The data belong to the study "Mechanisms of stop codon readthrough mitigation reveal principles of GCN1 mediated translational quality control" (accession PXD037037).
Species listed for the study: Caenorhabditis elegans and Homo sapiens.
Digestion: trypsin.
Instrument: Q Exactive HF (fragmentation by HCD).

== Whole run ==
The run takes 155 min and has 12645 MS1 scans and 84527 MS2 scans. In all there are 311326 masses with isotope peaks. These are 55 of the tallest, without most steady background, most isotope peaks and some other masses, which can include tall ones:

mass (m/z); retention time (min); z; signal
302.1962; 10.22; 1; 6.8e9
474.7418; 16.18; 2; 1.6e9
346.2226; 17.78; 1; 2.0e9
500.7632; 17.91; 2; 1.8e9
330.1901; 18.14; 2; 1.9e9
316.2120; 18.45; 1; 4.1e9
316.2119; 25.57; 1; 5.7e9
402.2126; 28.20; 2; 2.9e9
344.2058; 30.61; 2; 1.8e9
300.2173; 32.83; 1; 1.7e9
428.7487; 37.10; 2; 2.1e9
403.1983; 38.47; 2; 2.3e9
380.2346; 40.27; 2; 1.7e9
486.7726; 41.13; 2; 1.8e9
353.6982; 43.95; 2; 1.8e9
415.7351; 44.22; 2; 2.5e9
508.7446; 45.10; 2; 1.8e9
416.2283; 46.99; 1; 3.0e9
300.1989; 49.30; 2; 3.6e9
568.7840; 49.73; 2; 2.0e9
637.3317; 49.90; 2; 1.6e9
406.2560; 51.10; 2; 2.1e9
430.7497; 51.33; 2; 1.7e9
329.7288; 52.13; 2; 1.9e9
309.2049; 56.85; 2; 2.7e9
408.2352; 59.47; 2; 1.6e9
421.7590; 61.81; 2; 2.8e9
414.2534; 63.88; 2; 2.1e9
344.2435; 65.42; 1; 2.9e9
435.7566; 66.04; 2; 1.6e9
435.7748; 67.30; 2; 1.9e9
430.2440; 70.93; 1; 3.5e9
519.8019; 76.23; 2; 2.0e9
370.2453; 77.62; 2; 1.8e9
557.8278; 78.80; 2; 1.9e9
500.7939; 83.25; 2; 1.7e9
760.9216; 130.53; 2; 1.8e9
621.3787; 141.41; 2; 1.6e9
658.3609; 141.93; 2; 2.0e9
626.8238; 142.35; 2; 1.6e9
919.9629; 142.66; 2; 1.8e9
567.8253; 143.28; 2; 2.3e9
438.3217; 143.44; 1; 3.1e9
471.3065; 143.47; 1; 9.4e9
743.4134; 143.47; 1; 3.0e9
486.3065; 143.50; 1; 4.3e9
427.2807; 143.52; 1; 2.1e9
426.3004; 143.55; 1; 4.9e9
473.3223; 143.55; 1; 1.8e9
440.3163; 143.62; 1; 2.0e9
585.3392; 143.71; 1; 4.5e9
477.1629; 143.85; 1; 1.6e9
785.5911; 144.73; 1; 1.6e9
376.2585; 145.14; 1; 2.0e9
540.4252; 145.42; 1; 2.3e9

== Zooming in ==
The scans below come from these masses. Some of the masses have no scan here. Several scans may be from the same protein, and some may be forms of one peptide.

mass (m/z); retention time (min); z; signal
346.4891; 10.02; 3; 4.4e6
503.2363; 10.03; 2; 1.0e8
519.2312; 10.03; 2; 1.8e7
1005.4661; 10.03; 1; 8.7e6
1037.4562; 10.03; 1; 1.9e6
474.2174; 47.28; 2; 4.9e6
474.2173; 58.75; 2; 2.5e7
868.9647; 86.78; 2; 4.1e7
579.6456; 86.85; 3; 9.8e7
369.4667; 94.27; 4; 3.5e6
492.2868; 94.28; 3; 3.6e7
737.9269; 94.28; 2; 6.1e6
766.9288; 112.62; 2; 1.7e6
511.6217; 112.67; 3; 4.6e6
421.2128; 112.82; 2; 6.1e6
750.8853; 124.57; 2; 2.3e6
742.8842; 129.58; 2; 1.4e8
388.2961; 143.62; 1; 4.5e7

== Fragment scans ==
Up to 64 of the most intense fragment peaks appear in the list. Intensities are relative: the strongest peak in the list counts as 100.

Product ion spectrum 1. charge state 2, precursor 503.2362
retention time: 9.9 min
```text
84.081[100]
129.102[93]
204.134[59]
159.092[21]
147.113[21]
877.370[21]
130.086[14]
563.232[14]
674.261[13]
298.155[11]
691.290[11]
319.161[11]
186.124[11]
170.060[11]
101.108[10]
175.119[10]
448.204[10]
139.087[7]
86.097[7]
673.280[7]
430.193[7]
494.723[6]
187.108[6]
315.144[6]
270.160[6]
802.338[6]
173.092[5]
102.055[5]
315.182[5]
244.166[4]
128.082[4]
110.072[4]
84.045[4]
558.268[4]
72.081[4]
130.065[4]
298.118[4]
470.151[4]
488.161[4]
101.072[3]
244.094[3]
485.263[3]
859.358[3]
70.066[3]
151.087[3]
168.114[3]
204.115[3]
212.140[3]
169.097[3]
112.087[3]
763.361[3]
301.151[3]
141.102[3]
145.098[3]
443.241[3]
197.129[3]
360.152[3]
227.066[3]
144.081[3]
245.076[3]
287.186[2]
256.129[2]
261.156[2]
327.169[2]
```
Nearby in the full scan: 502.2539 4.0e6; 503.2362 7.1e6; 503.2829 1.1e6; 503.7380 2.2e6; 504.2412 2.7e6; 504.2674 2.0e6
ID: KWQDEDGK
Certainty: confident, 99%
Protein: Large ribosomal subunit protein uL3 (rpl-3, P50880) (or a close relative)
Peak labels: y1 (147.11) | y2 (204.13) | y3 (319.16) | y4 (448.20) | y5 (563.23) | y6 (691.29) | y7 (877.37) | b2 (315.18) | b3 (443.24) | b4 (558.27) | b6 (802.34) | b7 (859.36) | y1-H2O (129.10) | y1-NH3 (130.09) | y2-H2O (186.12) | y2-NH3 (187.11) | y3-H2O (301.15) | y4-H2O (430.19) | y6-H2O (673.28) | y6-NH3 (674.26) | b2-NH3 (298.16) | a1 (101.11) | a2 (287.19) | precursor-NH3++ (494.72) | DE-H2O internal (227.07) | QD internal (244.09) | DE internal (245.08) | WQ internal (315.14) | QDED internal (488.16) | Imm-E-H2O (84.05) | Imm-K-NH3 (84.08) | Imm-Q (101.07) | Imm-E (102.06) | Imm-W (159.09)

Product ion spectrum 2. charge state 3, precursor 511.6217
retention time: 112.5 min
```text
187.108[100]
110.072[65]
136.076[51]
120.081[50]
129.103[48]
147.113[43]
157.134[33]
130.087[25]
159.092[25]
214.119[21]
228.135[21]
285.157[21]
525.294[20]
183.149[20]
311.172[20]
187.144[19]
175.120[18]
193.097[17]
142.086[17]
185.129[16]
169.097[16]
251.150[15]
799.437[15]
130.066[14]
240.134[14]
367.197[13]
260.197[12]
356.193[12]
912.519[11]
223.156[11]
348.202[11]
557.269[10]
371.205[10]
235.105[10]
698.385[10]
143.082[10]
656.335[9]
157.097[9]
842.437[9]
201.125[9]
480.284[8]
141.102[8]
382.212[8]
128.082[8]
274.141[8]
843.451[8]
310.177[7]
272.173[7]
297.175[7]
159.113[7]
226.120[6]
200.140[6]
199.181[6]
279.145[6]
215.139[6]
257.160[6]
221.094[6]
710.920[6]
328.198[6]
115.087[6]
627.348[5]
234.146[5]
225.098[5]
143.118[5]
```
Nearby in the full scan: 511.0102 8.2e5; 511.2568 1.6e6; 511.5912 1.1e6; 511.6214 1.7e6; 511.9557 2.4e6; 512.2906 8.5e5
ID: SK[Carboxymethyl]PIHLTAFLGYK
Certainty: likely, 75%
Could also be: another sequence or form [unlikely, 25%]
Protein: Large ribosomal subunit protein uL3 (rpl-3, P50880), if the peptide is right
Peak labels: y1 (147.11) | y2 (310.18) | y3 (367.20) | y4 (480.28) | y5 (627.35) | y6 (698.39) | y7 (799.44) | y8 (912.52) | y9++ (525.29) | b2 (274.14) | b5++ (311.17) | y1-H2O (129.10) | y1-NH3 (130.09) | PIH internal (348.20) | Imm-H (110.07) | Imm-F (120.08) | Imm-Y (136.08)

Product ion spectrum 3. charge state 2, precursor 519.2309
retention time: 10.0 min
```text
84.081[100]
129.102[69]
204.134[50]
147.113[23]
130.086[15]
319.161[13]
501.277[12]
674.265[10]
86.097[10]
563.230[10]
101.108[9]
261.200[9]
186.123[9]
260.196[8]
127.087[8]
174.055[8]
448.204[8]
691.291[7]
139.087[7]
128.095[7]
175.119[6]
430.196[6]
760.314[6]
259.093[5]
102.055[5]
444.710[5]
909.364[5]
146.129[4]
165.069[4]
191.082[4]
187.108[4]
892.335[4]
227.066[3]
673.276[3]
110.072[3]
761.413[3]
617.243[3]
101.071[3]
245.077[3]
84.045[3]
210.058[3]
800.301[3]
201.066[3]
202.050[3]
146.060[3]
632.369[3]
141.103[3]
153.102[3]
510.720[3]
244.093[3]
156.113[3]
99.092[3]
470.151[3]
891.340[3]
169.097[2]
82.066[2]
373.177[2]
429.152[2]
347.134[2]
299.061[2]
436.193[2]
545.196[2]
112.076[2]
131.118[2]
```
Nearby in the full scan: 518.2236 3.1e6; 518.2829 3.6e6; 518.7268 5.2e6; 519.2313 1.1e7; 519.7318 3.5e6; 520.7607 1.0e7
Compared with scan 1, this peptide measures about 31.99 Da heavier. The peaks in common include scan 1's y1, y2, y3, y4, y5 and y6. Moved by the same mass: scan 1's b7 to 891.34, y7 to 909.36.
ID: KW[Dioxidation]QDEDGK
Certainty: probable, 90%
Protein: Large ribosomal subunit protein uL3 (rpl-3, P50880) (or a close relative)
Peak labels: y1 (147.11) | y2 (204.13) | y3 (319.16) | y4 (448.20) | y5 (563.23) | y6 (691.29) | y7 (909.36) | b7 (891.34) | y1-H2O (129.10) | y1-NH3 (130.09) | y2-H2O (186.12) | y2-NH3 (187.11) | y4-H2O (430.20) | y6-H2O (673.28) | y6-NH3 (674.27) | y7-NH3 (892.34) | a1 (101.11) | precursor-NH3++ (510.72) | Imm-E-H2O (84.05) | Imm-K-NH3 (84.08) | Imm-Q (101.07) | Imm-E (102.06)

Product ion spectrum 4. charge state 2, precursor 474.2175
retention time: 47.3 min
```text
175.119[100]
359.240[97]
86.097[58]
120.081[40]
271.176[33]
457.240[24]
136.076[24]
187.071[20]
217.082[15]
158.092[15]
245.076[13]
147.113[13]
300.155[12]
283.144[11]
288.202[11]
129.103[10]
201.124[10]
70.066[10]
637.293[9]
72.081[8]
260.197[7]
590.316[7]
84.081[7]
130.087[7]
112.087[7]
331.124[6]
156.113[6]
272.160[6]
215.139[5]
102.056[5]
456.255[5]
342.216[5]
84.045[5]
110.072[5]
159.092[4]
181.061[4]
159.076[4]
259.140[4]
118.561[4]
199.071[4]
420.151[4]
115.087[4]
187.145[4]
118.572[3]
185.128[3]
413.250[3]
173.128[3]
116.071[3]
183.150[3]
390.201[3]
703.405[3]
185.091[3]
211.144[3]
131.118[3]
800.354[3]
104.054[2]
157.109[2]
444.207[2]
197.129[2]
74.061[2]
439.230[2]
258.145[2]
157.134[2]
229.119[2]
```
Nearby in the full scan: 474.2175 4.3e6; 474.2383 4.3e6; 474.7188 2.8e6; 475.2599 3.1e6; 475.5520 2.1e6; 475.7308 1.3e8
ID: FYSNW[Dioxidation]AK
Certainty: possible, 55%
Could also be: another sequence or form [possible, 45%]
Protein: Large ribosomal subunit protein uL3 (rpl-3, P50880), if the peptide is right
Peak labels: y1 (147.11) | y5 (637.29) | y6 (800.35) | y1-H2O (129.10) | y1-NH3 (130.09) | y2-NH3 (201.12) | a2 (283.14) | Imm-K-NH3 (84.08) | Imm-F (120.08) | Imm-Y (136.08) | Imm-W (159.09)

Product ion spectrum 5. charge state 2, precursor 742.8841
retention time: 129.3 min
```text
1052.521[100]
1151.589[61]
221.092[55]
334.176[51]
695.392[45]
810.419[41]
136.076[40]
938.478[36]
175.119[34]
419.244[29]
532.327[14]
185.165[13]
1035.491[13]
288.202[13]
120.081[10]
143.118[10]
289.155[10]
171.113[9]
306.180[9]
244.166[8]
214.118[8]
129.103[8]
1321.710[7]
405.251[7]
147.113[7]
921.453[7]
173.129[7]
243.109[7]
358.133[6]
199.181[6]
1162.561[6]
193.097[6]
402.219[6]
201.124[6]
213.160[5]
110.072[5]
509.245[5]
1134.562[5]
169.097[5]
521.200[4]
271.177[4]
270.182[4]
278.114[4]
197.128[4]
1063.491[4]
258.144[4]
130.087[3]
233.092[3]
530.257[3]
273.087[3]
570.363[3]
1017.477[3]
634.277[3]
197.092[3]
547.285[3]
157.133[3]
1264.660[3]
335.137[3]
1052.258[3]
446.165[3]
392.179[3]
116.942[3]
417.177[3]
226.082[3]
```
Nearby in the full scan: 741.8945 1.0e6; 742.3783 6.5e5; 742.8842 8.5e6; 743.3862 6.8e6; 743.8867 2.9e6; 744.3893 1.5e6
ID: YGIVNQDYIMLR
Certainty: confident, 99%
Protein: Large ribosomal subunit protein uL3 (rpl-3, P50880)
Peak labels: y1 (175.12) | y2 (288.20) | y3 (419.24) | y4 (532.33) | y5 (695.39) | y6 (810.42) | y7 (938.48) | y8 (1052.52) | y9 (1151.59) | b2 (221.09) | b3 (334.18) | b5 (547.29) | y2-NH3 (271.18) | y3-NH3 (402.22) | y7-NH3 (921.45) | y8-NH3 (1035.49) | y9-NH3 (1134.56) | b5-NH3 (530.26) | a2 (193.10) | a3 (306.18) | GI-CO internal (143.12) | GI internal (171.11) | IV-CO internal (185.17) | IV internal (213.16) | VN internal (214.12) | NQ internal (243.11) | GIV internal (270.18) | DYI internal (392.18) | NQDY internal (521.20) | Imm-Y (136.08)

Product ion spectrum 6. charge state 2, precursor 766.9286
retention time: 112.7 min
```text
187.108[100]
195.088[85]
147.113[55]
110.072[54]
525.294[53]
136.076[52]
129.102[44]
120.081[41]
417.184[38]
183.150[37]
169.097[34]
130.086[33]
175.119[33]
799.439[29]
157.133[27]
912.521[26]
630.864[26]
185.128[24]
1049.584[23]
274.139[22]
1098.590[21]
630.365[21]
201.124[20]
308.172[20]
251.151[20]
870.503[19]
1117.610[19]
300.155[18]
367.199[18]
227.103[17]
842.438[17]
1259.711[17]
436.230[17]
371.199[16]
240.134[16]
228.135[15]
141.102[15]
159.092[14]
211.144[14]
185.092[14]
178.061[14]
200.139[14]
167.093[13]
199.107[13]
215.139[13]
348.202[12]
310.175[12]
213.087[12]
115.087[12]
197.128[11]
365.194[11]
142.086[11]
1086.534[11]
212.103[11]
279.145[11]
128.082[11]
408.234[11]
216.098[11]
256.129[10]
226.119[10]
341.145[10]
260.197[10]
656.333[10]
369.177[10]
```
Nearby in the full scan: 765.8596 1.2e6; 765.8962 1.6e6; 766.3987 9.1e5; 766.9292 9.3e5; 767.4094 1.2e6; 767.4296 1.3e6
ID: SK[Carboxymethyl]PIHLTAFLGYK
Certainty: likely, 75%
Could also be: another sequence or form [unlikely, 25%]
Protein: Large ribosomal subunit protein uL3 (rpl-3, P50880), if the peptide is right
Peak labels: y1 (147.11) | y2 (310.18) | y3 (367.20) | y7 (799.44) | y8 (912.52) | y9 (1049.58) | y9++ (525.29) | y11 (1259.71) | y11++ (630.37) | b2 (274.14) | b3 (371.20) | y1-H2O (129.10) | y1-NH3 (130.09) | b2-H2O (256.13) | PIH internal (348.20) | Imm-H (110.07) | Imm-F (120.08) | Imm-Y (136.08) | y11++ iso1 (630.86)

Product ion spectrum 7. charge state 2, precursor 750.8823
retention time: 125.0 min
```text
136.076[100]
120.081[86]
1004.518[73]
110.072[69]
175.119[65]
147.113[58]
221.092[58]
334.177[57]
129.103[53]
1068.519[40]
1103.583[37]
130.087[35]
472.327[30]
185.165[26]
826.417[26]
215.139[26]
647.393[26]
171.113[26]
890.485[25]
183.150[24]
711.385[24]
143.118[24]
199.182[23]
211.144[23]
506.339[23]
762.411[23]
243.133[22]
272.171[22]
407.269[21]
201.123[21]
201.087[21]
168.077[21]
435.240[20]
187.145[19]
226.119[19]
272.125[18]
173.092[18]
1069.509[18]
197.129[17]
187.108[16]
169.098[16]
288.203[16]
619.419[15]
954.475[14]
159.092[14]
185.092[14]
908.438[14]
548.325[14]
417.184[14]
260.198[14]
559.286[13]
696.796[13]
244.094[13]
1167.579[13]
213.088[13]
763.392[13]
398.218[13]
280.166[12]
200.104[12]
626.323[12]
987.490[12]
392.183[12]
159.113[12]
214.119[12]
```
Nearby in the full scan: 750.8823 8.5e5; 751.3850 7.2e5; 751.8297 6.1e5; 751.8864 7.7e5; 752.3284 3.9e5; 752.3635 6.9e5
Against scan 5, this peptide measures about 16.00 Da heavier. Recurring here: scan 5's b2, b3, y1 and y2. Moved by the same mass: scan 5's y3 to 435.24, y4 to 548.33, y5 to 711.39, y6 to 826.42, y7 to 954.48.
ID: YGIVNQDYIM[Oxidation]LR
Certainty: confident, 99%
Protein: Large ribosomal subunit protein uL3 (rpl-3, P50880)
Peak labels: y1 (175.12) | y2 (288.20) | y3 (435.24) | y4 (548.33) | y5 (711.39) | y6 (826.42) | y7 (954.48) | y8 (1068.52) | y9 (1167.58) | b2 (221.09) | b3 (334.18) | y5-CH4SO (647.39) | y6-CH4SO (762.41) | y8-CH4SO (1004.52) | y9-CH4SO (1103.58) | DYI internal (392.18) | Imm-Y (136.08)

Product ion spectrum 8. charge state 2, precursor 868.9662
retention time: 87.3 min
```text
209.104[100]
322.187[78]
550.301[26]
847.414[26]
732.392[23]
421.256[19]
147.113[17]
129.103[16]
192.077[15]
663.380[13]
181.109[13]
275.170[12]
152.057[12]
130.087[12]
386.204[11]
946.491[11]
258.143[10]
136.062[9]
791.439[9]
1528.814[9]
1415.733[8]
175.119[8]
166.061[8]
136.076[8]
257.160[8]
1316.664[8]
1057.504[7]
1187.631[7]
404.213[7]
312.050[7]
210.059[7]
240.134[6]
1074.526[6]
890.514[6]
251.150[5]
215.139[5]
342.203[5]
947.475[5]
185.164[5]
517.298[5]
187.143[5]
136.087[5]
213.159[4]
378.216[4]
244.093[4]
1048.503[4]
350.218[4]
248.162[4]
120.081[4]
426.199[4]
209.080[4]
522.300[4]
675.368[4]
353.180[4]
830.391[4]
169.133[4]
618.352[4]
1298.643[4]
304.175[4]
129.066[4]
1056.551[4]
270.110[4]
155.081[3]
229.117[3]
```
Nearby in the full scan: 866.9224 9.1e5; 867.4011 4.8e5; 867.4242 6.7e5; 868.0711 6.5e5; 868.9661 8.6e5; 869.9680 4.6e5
ID: AHLVEIQVN[Deamidated]GGTIEQK
Certainty: confident, 99%
Protein: Large ribosomal subunit protein uL3 (rpl-3, P50880)
Peak labels: y1 (147.11) | y2 (275.17) | y3 (404.21) | y4 (517.30) | y5 (618.35) | y6 (675.37) | y7 (732.39) | y8 (847.41) | y9 (946.49) | y10 (1074.53) | y11 (1187.63) | y12 (1316.66) | y13 (1415.73) | y14 (1528.81) | b2 (209.10) | b3 (322.19) | b4 (421.26) | b5 (550.30) | b6 (663.38) | b7 (791.44) | b8 (890.51) | y1-H2O (129.10) | y1-NH3 (130.09) | y2-H2O (257.16) | y2-NH3 (258.14) | y3-H2O (386.20) | y8-NH3 (830.39) | y10-H2O (1056.55) | y10-NH3 (1057.50) | y12-H2O (1298.64) | b3-H2O (304.18) | a2 (181.11) | a5 (522.30) | LV-CO internal (185.16) | TI-CO internal (187.14) | LV internal (213.16) | TI internal (215.14) | VE internal (229.12) | HL internal (251.15) | LVE internal (342.20) | HLV internal (350.22)

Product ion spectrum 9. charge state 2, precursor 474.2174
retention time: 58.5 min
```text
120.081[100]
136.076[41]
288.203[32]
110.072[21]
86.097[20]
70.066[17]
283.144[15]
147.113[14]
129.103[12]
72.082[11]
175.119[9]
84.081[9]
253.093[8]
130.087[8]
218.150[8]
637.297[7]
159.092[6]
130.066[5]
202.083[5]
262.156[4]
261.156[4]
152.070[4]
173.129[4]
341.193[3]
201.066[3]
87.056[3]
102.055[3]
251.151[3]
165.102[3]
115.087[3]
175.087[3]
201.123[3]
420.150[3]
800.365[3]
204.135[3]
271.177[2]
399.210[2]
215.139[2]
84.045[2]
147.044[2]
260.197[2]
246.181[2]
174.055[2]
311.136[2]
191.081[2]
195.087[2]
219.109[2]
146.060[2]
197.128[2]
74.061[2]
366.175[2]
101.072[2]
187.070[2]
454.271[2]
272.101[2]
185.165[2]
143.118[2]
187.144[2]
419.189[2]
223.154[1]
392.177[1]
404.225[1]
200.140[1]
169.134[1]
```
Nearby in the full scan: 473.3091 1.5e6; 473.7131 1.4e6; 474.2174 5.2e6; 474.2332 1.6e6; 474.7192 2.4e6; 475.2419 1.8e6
ID: FYSNW[Dioxidation]AK
Certainty: possible, 45%
Could also be: another sequence or form [possible, 55%]
Protein: Large ribosomal subunit protein uL3 (rpl-3, P50880), if the peptide is right
Peak labels: y1 (147.11) | y2 (218.15) | y5 (637.30) | y6 (800.37) | b2 (311.14) | y1-H2O (129.10) | y1-NH3 (130.09) | y2-H2O (200.14) | y2-NH3 (201.12) | y3-NH3 (419.19) | y6-NH3++ (392.18) | a2 (283.14) | SN internal (202.08) | SNW[Dioxidation] internal (420.15) | Imm-K-NH3 (84.08) | Imm-N (87.06) | Imm-F (120.08) | Imm-Y (136.08) | Imm-W (159.09)

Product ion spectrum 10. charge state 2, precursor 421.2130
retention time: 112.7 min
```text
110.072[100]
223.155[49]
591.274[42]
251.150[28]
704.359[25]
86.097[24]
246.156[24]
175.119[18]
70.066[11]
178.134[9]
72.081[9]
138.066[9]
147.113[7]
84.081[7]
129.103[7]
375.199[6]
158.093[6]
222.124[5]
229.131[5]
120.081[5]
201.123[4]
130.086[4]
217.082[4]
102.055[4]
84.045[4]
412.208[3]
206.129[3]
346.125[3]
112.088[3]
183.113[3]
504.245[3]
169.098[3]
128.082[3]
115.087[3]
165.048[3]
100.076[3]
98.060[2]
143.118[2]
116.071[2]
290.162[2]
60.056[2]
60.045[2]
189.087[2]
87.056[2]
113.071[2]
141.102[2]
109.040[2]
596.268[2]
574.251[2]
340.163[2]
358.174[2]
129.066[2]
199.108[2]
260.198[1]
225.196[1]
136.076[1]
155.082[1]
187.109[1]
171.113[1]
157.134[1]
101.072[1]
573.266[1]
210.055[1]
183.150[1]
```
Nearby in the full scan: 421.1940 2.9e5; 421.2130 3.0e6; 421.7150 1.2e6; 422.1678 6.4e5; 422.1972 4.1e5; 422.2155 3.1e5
ID: HLSEEAR
Certainty: confident, 99%
Protein: Large ribosomal subunit protein uL3 (rpl-3, P50880)
Peak labels: y1 (175.12) | y2 (246.16) | y3 (375.20) | y4 (504.25) | y5 (591.27) | y6 (704.36) | b2 (251.15) | b5 (596.27) | y1-NH3 (158.09) | y2-NH3 (229.13) | y3-NH3 (358.17) | y5-H2O (573.27) | y5-NH3 (574.25) | a2 (223.16) | precursor-H2O++ (412.21) | LS-H2O internal (183.11) | SE-CO internal (189.09) | LS internal (201.12) | SE internal (217.08) | SEE internal (346.13) | Imm-S (60.05) | Imm-E-H2O (84.05) | Imm-L/I (86.10) | Imm-E (102.06) | Imm-H (110.07) | Imm-R-NH3 (112.09)

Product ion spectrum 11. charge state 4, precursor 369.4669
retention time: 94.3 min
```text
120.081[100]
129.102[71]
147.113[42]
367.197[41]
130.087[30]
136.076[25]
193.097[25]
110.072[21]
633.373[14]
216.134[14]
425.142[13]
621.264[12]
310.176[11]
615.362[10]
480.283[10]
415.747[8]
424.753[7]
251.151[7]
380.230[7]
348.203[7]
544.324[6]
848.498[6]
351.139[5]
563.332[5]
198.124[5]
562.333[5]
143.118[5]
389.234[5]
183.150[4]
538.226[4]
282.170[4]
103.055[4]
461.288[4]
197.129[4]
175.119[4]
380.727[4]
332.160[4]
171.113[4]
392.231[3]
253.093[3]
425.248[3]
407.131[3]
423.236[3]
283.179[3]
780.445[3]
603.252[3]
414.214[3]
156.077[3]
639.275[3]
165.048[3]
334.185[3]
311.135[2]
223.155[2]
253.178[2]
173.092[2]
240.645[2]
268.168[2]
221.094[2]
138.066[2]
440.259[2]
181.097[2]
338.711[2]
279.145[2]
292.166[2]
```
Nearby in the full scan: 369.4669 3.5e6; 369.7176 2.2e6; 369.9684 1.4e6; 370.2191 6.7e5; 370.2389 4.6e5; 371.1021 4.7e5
ID: SKPIHLTAFLGYK
Certainty: confident, 99%
Protein: Large ribosomal subunit protein uL3 (rpl-3, P50880)
Peak labels: y1 (147.11) | y2 (310.18) | y3 (367.20) | y4 (480.28) | y4++ (240.65) | b2 (216.13) | b5 (563.33) | b5++ (282.17) | b6++ (338.71) | b7++ (389.23) | b8 (848.50) | b8++ (424.75) | y1-H2O (129.10) | y1-NH3 (130.09) | y2-H2O (292.17) | b2-H2O (198.12) | b7-H2O++ (380.23) | b8-H2O++ (415.75) | LG-CO internal (143.12) | LG internal (171.11) | TA internal (173.09) | GY-CO internal (193.10) | GY internal (221.09) | IH-CO internal (223.16) | IH internal (251.15) | PIH internal (348.20) | HLTA internal (423.24) | PIHL internal (461.29) | PIHLT internal (562.33) | PIHLTA internal (633.37) | Imm-H (110.07) | Imm-F (120.08) | Imm-Y (136.08)

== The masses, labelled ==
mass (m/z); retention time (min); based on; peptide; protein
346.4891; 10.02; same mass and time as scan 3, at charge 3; KW[Dioxidation]QDEDGK; rpl-3 (or a close relative)
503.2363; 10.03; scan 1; KWQDEDGK; rpl-3 (or a close relative)
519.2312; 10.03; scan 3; KW[Dioxidation]QDEDGK; rpl-3 (or a close relative)
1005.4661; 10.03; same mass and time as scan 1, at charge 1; KWQDEDGK; rpl-3 (or a close relative)
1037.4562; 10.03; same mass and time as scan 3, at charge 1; KW[Dioxidation]QDEDGK; rpl-3 (or a close relative)
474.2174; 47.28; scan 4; FYSNW[Dioxidation]AK (uncertain); rpl-3, if the peptide is right
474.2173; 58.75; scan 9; FYSNW[Dioxidation]AK (only a guess); rpl-3, if the peptide is right
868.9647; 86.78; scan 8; AHLVEIQVN[Deamidated]GGTIEQK; rpl-3
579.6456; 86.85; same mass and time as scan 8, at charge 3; AHLVEIQVN[Deamidated]GGTIEQK; rpl-3
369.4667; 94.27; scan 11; SKPIHLTAFLGYK; rpl-3
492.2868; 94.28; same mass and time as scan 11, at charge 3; SKPIHLTAFLGYK; rpl-3
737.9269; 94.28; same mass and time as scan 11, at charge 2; SKPIHLTAFLGYK; rpl-3
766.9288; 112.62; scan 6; SK[Carboxymethyl]PIHLTAFLGYK (uncertain); rpl-3, if the peptide is right
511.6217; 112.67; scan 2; SK[Carboxymethyl]PIHLTAFLGYK (uncertain); rpl-3, if the peptide is right
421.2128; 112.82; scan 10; HLSEEAR; rpl-3
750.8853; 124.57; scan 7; YGIVNQDYIM[Oxidation]LR; rpl-3
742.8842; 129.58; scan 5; YGIVNQDYIMLR; rpl-3
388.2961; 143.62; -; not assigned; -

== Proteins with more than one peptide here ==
- Scans 1, 3, 5, 7, 8, 10 and 11: 5 peptides of Large ribosomal subunit protein uL3 (rpl-3, P50880). These scans cover residues 38-50, 109-115, 136-143, 178-193 and 320-331 of its 401 residues. 1 of the peptides could also come from a close relative. Scans 2, 4, 6 and 9 may belong here too.